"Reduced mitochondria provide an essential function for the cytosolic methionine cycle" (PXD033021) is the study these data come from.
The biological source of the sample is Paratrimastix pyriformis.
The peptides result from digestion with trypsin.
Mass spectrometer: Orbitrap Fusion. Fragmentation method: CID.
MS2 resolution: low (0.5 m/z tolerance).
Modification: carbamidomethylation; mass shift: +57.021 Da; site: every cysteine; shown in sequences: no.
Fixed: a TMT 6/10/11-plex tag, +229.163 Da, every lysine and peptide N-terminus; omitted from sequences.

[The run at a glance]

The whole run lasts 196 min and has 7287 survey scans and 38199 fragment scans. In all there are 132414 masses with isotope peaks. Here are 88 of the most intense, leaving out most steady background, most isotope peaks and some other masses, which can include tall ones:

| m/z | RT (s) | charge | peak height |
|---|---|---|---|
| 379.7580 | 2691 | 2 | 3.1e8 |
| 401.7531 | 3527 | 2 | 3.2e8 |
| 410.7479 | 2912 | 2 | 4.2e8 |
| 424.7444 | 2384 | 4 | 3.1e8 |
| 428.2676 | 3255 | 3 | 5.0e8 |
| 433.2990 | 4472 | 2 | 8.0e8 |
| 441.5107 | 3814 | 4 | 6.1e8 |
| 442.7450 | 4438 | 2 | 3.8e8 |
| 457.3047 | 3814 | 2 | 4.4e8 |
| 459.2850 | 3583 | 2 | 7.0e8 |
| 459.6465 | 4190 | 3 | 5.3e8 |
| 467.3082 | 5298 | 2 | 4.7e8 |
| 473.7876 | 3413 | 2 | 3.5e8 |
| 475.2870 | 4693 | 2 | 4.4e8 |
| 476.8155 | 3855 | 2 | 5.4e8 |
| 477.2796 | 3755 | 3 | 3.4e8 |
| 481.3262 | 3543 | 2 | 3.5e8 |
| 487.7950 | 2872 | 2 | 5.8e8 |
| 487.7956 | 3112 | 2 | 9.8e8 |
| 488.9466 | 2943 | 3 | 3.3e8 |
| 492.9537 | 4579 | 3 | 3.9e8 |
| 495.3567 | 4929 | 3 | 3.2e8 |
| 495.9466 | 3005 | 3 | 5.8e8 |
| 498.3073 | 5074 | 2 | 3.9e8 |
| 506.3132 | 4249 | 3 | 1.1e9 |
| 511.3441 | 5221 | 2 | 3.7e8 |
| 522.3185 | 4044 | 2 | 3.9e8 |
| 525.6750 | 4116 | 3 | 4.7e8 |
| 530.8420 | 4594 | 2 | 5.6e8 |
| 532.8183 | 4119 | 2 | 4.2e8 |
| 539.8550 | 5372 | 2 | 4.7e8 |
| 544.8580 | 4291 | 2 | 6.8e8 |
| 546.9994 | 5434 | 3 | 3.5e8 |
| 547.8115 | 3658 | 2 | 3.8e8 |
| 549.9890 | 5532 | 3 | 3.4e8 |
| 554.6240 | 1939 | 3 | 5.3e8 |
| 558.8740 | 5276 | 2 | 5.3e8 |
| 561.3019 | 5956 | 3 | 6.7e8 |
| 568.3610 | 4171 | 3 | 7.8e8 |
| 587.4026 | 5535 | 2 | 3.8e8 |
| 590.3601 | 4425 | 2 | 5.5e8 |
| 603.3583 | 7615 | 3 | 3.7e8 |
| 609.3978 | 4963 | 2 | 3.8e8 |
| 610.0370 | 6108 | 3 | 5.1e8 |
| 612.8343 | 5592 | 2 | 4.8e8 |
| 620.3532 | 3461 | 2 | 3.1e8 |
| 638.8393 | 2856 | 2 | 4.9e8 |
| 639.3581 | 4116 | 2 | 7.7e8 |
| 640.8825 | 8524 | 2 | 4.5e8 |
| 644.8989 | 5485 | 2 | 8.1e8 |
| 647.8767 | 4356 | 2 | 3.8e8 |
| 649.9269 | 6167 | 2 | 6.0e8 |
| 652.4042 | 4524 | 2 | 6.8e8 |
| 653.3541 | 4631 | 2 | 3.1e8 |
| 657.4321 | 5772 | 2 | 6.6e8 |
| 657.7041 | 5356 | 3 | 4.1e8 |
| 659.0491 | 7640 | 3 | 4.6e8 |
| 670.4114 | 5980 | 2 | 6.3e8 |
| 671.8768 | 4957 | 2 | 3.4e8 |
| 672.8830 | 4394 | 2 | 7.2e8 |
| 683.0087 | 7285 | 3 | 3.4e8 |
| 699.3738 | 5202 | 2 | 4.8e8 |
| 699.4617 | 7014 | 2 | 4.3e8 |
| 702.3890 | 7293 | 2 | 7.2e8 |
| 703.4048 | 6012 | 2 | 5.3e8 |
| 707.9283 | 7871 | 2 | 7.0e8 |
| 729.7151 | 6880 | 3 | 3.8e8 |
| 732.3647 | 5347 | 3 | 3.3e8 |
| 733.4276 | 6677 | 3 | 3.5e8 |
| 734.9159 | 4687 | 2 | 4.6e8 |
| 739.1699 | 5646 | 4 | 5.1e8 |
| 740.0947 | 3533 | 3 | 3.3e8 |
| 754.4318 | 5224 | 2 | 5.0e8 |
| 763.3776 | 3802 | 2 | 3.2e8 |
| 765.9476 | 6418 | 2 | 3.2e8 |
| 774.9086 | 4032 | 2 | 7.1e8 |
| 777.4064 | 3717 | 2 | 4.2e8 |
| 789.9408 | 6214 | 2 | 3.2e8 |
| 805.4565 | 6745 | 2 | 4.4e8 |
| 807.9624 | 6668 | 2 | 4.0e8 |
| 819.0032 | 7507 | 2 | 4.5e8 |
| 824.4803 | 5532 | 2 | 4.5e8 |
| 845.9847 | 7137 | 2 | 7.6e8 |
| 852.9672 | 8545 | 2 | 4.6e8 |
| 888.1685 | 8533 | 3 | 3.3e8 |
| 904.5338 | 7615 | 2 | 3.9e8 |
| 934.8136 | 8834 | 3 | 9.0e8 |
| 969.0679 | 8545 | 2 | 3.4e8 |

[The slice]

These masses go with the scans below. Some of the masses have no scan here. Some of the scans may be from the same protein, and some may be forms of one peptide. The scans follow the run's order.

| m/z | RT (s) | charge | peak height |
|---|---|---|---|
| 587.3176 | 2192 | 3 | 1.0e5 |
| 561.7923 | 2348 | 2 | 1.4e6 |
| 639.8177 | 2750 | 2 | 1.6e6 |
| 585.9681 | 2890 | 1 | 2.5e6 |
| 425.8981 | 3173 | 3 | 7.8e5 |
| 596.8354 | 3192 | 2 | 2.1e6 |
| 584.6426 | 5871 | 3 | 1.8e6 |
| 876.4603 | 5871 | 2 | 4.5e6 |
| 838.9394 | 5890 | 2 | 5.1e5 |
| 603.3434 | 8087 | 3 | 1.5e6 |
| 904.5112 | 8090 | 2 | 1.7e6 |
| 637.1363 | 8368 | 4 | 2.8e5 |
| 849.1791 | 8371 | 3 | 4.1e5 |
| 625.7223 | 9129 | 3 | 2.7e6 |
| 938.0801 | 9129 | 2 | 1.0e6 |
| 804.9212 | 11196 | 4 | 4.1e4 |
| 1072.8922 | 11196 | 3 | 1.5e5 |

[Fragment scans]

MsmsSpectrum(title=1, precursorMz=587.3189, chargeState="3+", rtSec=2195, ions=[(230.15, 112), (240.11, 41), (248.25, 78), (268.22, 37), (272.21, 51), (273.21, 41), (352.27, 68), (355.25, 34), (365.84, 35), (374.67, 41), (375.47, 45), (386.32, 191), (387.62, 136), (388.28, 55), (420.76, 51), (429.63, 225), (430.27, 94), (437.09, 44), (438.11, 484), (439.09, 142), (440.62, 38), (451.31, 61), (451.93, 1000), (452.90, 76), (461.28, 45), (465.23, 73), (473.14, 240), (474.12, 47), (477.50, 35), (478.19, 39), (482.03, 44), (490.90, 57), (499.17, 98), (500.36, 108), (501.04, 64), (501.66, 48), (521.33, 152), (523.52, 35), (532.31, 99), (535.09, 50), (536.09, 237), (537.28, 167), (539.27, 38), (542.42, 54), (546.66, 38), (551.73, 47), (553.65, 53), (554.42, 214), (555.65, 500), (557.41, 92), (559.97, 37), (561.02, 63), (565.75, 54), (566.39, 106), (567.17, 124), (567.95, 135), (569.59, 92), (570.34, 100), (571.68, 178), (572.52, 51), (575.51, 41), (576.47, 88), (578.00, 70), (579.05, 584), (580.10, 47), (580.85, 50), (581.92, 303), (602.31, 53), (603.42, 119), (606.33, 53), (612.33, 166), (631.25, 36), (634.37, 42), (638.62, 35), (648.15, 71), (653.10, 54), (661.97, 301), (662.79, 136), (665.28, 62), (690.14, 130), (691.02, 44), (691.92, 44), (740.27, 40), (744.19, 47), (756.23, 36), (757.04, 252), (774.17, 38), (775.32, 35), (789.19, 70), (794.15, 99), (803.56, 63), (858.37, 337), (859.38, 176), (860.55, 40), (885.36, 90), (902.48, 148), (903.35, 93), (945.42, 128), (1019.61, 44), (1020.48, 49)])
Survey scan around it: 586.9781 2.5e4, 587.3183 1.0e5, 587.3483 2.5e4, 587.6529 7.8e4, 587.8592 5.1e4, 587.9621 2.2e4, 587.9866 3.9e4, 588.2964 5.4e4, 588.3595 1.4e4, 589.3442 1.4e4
Possible identities:
  AHPPAAQPASAASQAR [0.95]
Source protein: Brefeldin A-inhibited guanine nucleotide-exchange protein 2 (PAPYR_459, A0ABQ8UZJ6)
Fragment matches: 387.62 -> b6++, 429.63 -> y9++, 438.11 -> b2, 439.09 -> b2 isotope, 451.93 -> b7++, 461.28 -> y4, 500.36 -> b8++, 532.31 -> y5, 535.09 -> b3, 536.09 -> b9++, 555.65 -> y12-H2O++, 570.34 -> b10-H2O++, 579.05 -> b10++, 603.42 -> y6, 661.97 -> y14++, 690.14 -> y7, 691.02 -> y7 isotope, 858.37 -> y9, 859.38 -> y9 isotope, 885.36 -> b7-NH3, 902.48 -> b7, 903.35 -> b7 isotope

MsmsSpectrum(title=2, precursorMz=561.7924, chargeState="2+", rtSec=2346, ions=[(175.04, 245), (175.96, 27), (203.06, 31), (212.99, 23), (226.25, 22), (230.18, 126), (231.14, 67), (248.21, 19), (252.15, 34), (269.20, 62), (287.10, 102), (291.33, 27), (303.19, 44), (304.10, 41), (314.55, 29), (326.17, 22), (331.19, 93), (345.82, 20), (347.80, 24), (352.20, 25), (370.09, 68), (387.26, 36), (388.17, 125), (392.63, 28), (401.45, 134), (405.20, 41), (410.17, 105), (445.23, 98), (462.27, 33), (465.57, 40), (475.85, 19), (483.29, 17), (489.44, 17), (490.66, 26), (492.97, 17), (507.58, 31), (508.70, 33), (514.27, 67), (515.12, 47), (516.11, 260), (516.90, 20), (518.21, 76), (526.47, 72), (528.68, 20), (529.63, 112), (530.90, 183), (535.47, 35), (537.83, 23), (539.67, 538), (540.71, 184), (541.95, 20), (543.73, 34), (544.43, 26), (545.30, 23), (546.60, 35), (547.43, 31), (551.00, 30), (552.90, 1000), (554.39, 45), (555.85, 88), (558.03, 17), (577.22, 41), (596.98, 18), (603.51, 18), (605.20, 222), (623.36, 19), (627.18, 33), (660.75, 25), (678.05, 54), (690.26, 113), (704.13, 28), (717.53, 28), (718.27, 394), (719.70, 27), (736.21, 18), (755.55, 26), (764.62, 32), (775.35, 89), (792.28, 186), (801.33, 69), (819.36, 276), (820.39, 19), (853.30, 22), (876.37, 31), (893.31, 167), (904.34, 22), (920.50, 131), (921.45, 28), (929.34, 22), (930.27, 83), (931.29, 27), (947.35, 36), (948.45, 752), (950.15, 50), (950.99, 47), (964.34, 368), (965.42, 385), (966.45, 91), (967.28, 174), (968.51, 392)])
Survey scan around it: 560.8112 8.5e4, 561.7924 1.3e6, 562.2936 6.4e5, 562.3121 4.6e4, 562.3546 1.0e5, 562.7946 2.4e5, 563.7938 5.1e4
Possible identities:
  TNCITER [0.99]
Source protein: AN1-type domain-containing protein (PAPYR_1567, A0ABQ8UVV5)
Fragment matches: 175.04 -> y1, 287.10 -> y2-NH3, 303.19 -> a1, 304.10 -> y2, 331.19 -> b1, 405.20 -> y3, 445.23 -> b2, 518.21 -> y4, 552.90 -> p-H2O++, 577.22 -> a3, 605.20 -> b3, 718.27 -> b4, 775.35 -> y6-NH3, 792.28 -> y6, 801.33 -> b5-H2O, 819.36 -> b5, 820.39 -> b5 isotope, 948.45 -> b6

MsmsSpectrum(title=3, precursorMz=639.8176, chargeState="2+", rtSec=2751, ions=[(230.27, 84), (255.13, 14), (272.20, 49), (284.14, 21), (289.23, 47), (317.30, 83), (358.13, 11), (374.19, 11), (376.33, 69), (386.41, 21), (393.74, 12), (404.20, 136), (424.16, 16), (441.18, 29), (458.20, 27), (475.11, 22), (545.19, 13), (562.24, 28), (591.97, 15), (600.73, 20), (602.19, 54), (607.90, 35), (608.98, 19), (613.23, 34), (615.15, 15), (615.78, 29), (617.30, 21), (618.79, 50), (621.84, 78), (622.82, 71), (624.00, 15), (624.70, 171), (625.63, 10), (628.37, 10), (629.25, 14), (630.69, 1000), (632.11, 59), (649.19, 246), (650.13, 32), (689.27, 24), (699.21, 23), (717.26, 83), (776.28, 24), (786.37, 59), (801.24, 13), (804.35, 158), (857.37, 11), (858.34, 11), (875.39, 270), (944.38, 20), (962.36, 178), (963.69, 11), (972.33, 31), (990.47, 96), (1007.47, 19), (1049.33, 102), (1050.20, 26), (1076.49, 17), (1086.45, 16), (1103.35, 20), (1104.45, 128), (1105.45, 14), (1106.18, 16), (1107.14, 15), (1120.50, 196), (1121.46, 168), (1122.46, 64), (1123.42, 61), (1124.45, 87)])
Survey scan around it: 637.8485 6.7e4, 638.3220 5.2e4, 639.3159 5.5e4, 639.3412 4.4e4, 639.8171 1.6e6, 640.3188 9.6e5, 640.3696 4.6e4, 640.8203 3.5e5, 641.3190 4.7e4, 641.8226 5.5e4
Possible identities:
  SSPESSWNR [0.99]
Source protein: Vacuolar protein sorting protein vps66 (PAPYR_4322, A0ABQ8UMA7)
Fragment matches: 272.20 -> y2-NH3, 317.30 -> b1, 376.33 -> a2, 404.20 -> b2, 458.20 -> y3-NH3, 475.11 -> y3, 562.24 -> y4, 613.23 -> b4-NH3, 630.69 -> p-H2O++, 649.19 -> y5, 650.13 -> y5 isotope, 717.26 -> b5, 786.37 -> b6-H2O, 804.35 -> b6, 875.39 -> y7, 944.38 -> y8-H2O, 962.36 -> y8, 990.47 -> b7, 1104.45 -> b8, 1105.45 -> b8 isotope

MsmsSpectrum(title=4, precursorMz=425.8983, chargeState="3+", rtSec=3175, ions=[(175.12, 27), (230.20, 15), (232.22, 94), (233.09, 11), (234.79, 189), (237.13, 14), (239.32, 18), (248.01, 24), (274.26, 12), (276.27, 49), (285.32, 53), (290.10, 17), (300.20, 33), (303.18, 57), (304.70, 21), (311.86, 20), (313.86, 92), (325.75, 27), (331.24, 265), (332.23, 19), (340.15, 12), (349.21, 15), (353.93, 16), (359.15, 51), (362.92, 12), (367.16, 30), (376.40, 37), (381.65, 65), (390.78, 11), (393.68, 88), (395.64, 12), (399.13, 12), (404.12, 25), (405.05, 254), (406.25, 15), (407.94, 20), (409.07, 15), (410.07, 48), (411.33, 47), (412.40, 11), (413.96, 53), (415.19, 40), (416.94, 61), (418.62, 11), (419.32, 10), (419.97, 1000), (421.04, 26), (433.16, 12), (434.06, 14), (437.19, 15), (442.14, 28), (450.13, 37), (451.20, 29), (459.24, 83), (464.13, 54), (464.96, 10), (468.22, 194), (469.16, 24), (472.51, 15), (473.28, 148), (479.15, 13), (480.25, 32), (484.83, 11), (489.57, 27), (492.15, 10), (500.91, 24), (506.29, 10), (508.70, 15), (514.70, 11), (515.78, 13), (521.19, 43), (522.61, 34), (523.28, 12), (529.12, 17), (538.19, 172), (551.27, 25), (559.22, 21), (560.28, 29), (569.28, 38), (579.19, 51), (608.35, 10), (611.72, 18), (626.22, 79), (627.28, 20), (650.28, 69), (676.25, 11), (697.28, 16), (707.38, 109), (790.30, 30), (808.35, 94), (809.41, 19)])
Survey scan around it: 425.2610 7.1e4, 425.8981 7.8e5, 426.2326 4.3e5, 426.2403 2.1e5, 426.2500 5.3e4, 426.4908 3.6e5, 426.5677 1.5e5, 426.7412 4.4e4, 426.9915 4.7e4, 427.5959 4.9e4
Possible identities:
  YWAGTHVGR [0.99]
Source protein: Vacuolar protein sorting protein vps66 (PAPYR_4322, A0ABQ8UMA7)
Fragment matches: 175.12 -> y1, 232.22 -> y2, 234.79 -> y4++, 285.32 -> y5++, 313.86 -> y6++, 331.24 -> y3, 405.05 -> b5++, 419.97 -> p-H2O+++, 442.14 -> y8++, 468.22 -> y4, 469.16 -> y4 isotope, 473.28 -> b6++, 569.28 -> y5, 579.19 -> b2, 626.22 -> y6, 627.28 -> y6 isotope, 650.28 -> b3, 707.38 -> b4, 808.35 -> b5, 809.41 -> b5 isotope

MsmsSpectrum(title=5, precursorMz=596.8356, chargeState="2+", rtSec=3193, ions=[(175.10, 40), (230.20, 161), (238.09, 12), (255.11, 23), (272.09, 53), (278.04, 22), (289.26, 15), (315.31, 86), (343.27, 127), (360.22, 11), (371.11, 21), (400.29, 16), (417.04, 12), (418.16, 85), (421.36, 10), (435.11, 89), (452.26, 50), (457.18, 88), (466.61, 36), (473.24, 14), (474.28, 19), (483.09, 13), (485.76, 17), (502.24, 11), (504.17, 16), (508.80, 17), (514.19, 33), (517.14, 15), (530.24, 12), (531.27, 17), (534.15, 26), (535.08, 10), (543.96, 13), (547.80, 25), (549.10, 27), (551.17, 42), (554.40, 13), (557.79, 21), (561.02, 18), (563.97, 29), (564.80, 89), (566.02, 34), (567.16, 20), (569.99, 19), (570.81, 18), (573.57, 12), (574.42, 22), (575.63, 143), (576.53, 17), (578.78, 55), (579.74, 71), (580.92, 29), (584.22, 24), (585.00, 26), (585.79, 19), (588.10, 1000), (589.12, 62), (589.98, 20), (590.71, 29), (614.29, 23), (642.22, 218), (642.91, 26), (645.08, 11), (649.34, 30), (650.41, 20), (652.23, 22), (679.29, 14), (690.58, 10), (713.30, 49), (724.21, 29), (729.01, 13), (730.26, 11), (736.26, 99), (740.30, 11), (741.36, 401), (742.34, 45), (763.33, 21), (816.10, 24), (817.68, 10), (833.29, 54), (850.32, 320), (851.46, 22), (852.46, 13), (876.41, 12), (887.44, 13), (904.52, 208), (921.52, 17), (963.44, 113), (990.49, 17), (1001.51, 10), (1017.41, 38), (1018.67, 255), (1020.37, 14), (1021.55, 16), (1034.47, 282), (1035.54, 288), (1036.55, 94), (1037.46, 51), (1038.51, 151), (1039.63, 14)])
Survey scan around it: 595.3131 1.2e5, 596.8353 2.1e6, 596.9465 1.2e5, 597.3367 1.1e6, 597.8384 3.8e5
Possible identities:
  LNGQVYNR [0.99]
Source protein: Vacuolar protein sorting protein vps66 (PAPYR_4322, A0ABQ8UMA7)
Fragment matches: 175.10 -> y1, 272.09 -> y2-NH3, 315.31 -> a1, 343.27 -> b1, 435.11 -> y3-NH3, 452.26 -> y3, 457.18 -> b2, 514.19 -> b3, 534.15 -> y4-NH3, 535.08 -> y4-NH3 isotope, 551.17 -> y4, 588.10 -> p-H2O++, 614.29 -> a4, 642.22 -> b4, 724.21 -> b5-NH3, 736.26 -> y6, 741.36 -> b5, 742.34 -> b5 isotope, 833.29 -> y7-NH3, 850.32 -> y7, 851.46 -> y7 isotope, 904.52 -> b6, 1018.67 -> b7

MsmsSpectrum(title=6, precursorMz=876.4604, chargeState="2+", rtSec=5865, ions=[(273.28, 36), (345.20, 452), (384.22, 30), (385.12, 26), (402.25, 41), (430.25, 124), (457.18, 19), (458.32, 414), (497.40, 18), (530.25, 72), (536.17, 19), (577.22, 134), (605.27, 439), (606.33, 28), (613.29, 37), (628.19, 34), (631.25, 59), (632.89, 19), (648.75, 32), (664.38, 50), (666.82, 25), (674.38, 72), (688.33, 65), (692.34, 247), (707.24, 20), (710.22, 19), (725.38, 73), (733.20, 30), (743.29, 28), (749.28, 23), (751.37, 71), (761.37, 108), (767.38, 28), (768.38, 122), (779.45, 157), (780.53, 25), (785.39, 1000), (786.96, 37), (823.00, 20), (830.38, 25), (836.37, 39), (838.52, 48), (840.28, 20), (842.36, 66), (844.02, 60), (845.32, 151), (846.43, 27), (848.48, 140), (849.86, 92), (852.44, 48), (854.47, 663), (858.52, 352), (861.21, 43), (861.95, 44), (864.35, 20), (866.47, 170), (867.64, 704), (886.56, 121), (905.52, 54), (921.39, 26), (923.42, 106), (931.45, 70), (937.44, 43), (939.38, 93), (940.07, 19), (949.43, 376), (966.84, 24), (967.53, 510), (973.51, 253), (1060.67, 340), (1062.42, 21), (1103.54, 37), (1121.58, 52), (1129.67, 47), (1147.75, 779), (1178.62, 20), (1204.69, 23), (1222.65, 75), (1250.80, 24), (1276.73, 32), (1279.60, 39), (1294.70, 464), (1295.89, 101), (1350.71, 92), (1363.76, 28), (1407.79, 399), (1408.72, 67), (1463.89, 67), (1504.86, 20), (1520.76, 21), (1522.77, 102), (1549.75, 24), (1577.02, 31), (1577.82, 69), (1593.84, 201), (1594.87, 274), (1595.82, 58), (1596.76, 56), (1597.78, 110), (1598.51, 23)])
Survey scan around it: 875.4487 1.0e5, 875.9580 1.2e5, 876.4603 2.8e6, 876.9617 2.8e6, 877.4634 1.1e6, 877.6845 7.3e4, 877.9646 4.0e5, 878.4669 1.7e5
Possible identities:
  DLFSSSTPGTGALGGR [0.99]
Source protein: Vacuolar protein sorting protein vps66 (PAPYR_4322, A0ABQ8UMA7)
Fragment matches: 345.20 -> b1, 402.25 -> y4, 430.25 -> a2, 458.32 -> b2, 530.25 -> y6, 605.27 -> b3, 606.33 -> b3 isotope, 613.29 -> y7-H2O, 631.25 -> y7, 664.38 -> a4, 674.38 -> b4-H2O, 688.33 -> y8, 692.34 -> b4, 751.37 -> a5, 761.37 -> b5-H2O, 767.38 -> y9-H2O, 768.38 -> y9-NH3, 779.45 -> b5, 780.53 -> b5 isotope, 785.39 -> y9, 838.52 -> a6, 848.48 -> b6-H2O, 866.47 -> b6, 867.64 -> p-H2O++, 886.56 -> y10, 939.38 -> a7, 949.43 -> b7-H2O, 967.53 -> b7, 973.51 -> y11, 1060.67 -> y12, 1103.54 -> b9-H2O, 1121.58 -> b9, 1129.67 -> y13-H2O, 1147.75 -> y13, 1204.69 -> b10-H2O, 1222.65 -> b10, 1276.73 -> y14-H2O, 1279.60 -> b11, 1294.70 -> y14, 1295.89 -> y14 isotope, 1350.71 -> b12, 1407.79 -> y15, 1408.72 -> y15 isotope, 1463.89 -> b13, 1520.76 -> b14, 1577.82 -> b15

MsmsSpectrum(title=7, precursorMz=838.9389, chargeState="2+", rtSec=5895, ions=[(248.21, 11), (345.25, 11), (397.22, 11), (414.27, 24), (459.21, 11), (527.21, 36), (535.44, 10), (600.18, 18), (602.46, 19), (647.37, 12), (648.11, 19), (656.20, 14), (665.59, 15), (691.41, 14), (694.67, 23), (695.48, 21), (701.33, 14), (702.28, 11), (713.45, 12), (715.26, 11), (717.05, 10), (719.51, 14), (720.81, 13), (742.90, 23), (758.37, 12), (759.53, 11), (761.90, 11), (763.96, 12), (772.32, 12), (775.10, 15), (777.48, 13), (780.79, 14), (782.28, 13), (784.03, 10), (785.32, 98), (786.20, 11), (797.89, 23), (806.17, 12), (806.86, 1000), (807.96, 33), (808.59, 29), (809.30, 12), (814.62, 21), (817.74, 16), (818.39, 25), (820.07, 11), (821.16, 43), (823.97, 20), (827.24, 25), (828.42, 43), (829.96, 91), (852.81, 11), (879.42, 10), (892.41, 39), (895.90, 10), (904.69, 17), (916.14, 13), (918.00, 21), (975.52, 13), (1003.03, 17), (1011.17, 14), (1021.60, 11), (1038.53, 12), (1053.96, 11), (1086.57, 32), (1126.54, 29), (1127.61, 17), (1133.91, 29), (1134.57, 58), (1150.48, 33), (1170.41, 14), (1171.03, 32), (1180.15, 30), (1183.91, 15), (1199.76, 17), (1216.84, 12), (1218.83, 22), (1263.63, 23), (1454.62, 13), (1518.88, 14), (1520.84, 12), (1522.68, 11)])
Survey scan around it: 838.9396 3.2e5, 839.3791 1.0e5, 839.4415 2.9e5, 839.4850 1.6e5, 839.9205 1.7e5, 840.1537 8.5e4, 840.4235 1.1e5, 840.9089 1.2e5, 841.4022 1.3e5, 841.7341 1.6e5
Possible identities:
  SLM[Oxidation]SLDEELPAAR [0.90]
Source protein: Vacuolar protein sorting protein vps66 (PAPYR_4322, A0ABQ8UMA7)
Fragment matches: 414.27 -> y4, 527.21 -> y5, 785.32 -> y7, 786.20 -> y7 isotope, 829.96 -> p-H2O++, 892.41 -> b6, 1150.48 -> b8, 1263.63 -> b9

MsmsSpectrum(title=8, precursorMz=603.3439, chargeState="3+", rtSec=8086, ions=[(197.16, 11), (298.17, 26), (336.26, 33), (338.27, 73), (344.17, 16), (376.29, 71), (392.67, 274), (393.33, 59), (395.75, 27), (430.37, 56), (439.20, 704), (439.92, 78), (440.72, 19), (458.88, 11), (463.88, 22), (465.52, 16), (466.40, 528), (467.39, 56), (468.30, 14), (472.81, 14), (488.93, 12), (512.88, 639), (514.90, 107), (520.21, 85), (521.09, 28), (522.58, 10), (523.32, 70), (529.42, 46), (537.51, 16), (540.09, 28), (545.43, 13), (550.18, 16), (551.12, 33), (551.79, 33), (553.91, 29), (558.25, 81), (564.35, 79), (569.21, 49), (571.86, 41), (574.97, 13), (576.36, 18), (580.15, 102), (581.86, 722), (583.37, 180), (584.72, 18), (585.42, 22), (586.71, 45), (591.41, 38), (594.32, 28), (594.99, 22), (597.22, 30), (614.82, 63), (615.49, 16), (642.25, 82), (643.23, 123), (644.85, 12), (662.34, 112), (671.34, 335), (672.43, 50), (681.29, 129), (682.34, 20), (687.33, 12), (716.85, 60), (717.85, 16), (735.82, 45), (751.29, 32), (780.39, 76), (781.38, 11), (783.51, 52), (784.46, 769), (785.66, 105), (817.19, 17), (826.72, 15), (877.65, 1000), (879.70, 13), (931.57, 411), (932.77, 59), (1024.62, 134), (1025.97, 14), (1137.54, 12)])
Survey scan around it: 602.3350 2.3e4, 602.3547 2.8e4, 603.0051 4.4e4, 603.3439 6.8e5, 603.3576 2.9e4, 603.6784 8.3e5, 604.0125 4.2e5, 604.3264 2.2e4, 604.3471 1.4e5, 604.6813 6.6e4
Possible identities:
  QEALIFPVTLEYR [0.99]
Source protein: Vacuolar protein sorting protein vps66 (PAPYR_4322, A0ABQ8UMA7)
Fragment matches: 338.27 -> y2, 392.67 -> b5++, 439.20 -> y7++, 466.40 -> b6++, 512.88 -> y8++, 514.90 -> b7++, 558.25 -> b3, 564.35 -> b8++, 569.21 -> y9++, 580.15 -> y4, 614.82 -> b9++, 662.34 -> b10-H2O++, 671.34 -> b4 or b10++, 681.29 -> y5, 682.34 -> y5 isotope, 716.85 -> y12-H2O++, 735.82 -> b11++, 780.39 -> y6, 781.38 -> y6 isotope, 784.46 -> b5, 785.66 -> b5 isotope, 877.65 -> y7, 931.57 -> b6, 932.77 -> b6 isotope, 1024.62 -> y8

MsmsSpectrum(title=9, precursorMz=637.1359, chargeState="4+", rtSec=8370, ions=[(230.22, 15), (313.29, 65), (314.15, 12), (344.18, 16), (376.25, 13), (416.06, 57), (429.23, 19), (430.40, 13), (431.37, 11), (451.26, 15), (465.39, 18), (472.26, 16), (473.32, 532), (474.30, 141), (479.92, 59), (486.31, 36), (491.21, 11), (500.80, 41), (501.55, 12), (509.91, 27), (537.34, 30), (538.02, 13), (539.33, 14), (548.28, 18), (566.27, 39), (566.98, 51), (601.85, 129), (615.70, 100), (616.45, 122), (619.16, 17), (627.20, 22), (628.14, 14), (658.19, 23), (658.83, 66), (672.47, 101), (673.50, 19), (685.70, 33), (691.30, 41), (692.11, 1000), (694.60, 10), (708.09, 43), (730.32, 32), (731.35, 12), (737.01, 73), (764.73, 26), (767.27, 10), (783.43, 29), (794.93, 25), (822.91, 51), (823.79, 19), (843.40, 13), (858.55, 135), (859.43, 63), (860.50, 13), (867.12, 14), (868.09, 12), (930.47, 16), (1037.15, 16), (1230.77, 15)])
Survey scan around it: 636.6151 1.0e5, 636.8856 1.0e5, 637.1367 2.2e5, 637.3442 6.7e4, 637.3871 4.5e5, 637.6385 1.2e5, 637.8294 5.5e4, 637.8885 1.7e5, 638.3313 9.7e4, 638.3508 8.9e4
Possible identities:
  VVDFGLSALVLEDGAKPK [0.99]
Source protein: CBL-interacting serine/threonine-protein kinase 15 (PAPYR_2777, A0ABQ8UP48)
Fragment matches: 416.06 -> y3++, 473.32 -> y2, 474.30 -> y2 isotope, 479.92 -> y5++, 537.34 -> y6++, 566.27 -> b9++, 601.85 -> y7++, 615.70 -> b10++, 672.47 -> b11++ or b4-H2O, 708.09 -> y9++, 737.01 -> b12++, 764.73 -> y10++, 822.91 -> b14++, 858.55 -> b15++

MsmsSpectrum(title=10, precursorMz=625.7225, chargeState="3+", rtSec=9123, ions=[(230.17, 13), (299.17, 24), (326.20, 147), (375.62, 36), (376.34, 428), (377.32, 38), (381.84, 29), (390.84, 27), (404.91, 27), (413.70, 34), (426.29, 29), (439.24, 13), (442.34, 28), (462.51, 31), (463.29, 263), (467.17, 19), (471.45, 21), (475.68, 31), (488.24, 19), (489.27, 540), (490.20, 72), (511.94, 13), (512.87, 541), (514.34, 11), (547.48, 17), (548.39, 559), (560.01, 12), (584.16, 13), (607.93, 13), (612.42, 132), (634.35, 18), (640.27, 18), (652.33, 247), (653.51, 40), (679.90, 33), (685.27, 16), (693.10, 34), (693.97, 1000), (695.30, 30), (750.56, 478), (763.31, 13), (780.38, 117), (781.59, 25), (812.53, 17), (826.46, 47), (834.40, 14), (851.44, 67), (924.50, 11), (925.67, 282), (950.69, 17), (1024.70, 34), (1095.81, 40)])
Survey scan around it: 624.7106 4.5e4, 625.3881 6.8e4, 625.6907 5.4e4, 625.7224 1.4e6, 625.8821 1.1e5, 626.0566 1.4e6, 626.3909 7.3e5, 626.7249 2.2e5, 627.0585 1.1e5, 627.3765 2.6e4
Possible identities:
  IVPTWVVAQYLK [0.99]
Source protein: Non-specific serine/threonine protein kinase (PAPYR_6851, A0ABQ8UK00)
Fragment matches: 376.34 -> y1, 377.32 -> y1 isotope, 390.84 -> y4++, 426.29 -> y5++, 442.34 -> b2, 463.29 -> b6++, 471.45 -> y2-H2O, 475.68 -> y6++, 489.27 -> y2, 490.20 -> y2 isotope, 512.87 -> b7++, 548.39 -> b8++, 612.42 -> b9++ or a4, 652.33 -> y3, 653.51 -> y3 isotope, 693.97 -> b10++, 750.56 -> b11++, 780.38 -> y4, 826.46 -> b5, 851.44 -> y5, 925.67 -> b6, 1024.70 -> b7, 1095.81 -> b8

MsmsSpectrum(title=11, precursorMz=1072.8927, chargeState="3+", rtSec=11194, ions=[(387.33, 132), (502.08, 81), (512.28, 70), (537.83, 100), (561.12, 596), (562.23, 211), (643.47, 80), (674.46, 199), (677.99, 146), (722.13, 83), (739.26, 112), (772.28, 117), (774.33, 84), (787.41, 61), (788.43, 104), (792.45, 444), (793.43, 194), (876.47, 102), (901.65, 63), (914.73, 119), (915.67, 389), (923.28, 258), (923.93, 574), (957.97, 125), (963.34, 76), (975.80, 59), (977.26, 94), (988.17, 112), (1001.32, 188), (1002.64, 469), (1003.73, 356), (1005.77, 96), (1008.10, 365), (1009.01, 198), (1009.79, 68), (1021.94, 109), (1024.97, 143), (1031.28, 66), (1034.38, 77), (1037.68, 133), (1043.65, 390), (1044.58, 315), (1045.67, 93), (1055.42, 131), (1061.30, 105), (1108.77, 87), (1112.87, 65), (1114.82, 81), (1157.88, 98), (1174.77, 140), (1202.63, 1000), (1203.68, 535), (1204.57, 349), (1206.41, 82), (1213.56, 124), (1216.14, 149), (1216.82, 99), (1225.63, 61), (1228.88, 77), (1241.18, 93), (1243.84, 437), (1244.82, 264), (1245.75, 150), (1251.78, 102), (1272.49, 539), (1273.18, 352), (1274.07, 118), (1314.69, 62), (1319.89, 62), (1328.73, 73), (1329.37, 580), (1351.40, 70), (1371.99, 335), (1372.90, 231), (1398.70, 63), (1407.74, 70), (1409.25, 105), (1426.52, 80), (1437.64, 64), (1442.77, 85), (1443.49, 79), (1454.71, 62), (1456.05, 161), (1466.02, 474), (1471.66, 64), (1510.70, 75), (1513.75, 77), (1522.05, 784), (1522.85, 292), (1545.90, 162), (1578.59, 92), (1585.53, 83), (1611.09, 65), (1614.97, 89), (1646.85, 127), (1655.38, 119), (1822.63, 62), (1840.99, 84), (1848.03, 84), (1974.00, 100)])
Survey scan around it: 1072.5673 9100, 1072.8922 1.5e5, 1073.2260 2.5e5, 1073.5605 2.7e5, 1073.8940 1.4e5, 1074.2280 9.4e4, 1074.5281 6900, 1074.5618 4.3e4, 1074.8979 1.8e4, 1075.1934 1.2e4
Possible identities:
  VDAYNPIAEPDMTQAGASIQQLLCLLR [0.99]
Source protein: Non-specific serine/threonine protein kinase (PAPYR_6851, A0ABQ8UK00)
Fragment matches: 674.46 -> y5, 722.13 -> y13++, 787.41 -> y6, 792.45 -> b5, 793.43 -> b5 isotope, 914.73 -> b15-H2O++, 915.67 -> y7, 923.93 -> b15++, 1002.64 -> b7, 1003.73 -> b7 isotope, 1008.10 -> y18++, 1031.28 -> b18++, 1043.65 -> y8, 1044.58 -> y8 isotope, 1202.63 -> b9, 1203.68 -> b9 isotope, 1213.56 -> y22++, 1243.84 -> y10, 1244.82 -> y10 isotope, 1272.49 -> b22++, 1314.69 -> y11, 1319.89 -> b23-H2O++, 1328.73 -> b23++, 1371.99 -> y12, 1372.90 -> y12 isotope, 1442.77 -> y13, 1522.05 -> b26++, 1545.90 -> b12, 1646.85 -> b13, 1974.00 -> b17

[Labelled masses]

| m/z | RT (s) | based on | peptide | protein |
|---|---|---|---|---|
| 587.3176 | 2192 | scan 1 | AHPPAAQPASAASQAR | Brefeldin A-inhibited guanine nucleotide-exchange protein 2 (A0ABQ8UZJ6) |
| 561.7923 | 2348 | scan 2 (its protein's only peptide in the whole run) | TNCITER | AN1-type domain-containing protein (A0ABQ8UVV5) (rests on one peptide) |
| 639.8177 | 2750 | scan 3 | SSPESSWNR | Vacuolar protein sorting protein vps66 (A0ABQ8UMA7) |
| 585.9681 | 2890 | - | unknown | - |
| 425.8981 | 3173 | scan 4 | YWAGTHVGR | Vacuolar protein sorting protein vps66 (A0ABQ8UMA7) |
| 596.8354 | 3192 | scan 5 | LNGQVYNR | Vacuolar protein sorting protein vps66 (A0ABQ8UMA7) |
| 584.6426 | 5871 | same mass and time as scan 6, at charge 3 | DLFSSSTPGTGALGGR | Vacuolar protein sorting protein vps66 (A0ABQ8UMA7) |
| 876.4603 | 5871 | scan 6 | DLFSSSTPGTGALGGR | Vacuolar protein sorting protein vps66 (A0ABQ8UMA7) |
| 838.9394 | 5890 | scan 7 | SLM[Oxidation]SLDEELPAAR | Vacuolar protein sorting protein vps66 (A0ABQ8UMA7) |
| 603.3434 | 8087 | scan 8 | QEALIFPVTLEYR | Vacuolar protein sorting protein vps66 (A0ABQ8UMA7) |
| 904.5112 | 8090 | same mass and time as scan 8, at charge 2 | QEALIFPVTLEYR | Vacuolar protein sorting protein vps66 (A0ABQ8UMA7) |
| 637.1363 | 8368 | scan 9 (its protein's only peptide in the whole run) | VVDFGLSALVLEDGAKPK | CBL-interacting serine/threonine-protein kinase 15 (A0ABQ8UP48) (rests on one peptide) |
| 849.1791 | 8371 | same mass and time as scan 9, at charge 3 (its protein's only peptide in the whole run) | VVDFGLSALVLEDGAKPK | CBL-interacting serine/threonine-protein kinase 15 (A0ABQ8UP48) (rests on one peptide) |
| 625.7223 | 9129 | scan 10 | IVPTWVVAQYLK | Non-specific serine/threonine protein kinase (A0ABQ8UK00) |
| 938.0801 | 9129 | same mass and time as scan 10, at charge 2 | IVPTWVVAQYLK | Non-specific serine/threonine protein kinase (A0ABQ8UK00) |
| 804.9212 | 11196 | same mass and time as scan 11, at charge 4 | VDAYNPIAEPDMTQAGASIQQLLCLLR | Non-specific serine/threonine protein kinase (A0ABQ8UK00) |
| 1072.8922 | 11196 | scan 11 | VDAYNPIAEPDMTQAGASIQQLLCLLR | Non-specific serine/threonine protein kinase (A0ABQ8UK00) |

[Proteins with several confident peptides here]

- Scans 3, 4, 5, 6, 7 and 8: 6 peptides of Vacuolar protein sorting protein vps66 (PAPYR_4322, A0ABQ8UMA7). These scans cover residues 93-101, 225-237, 243-255, 275-282, 323-338 and 381-389 of its 411 residues.
- Scans 10 and 11: 2 peptides of Non-specific serine/threonine protein kinase (PAPYR_6851, A0ABQ8UK00). These scans cover residues 344-355 and 506-532 of its 569 residues.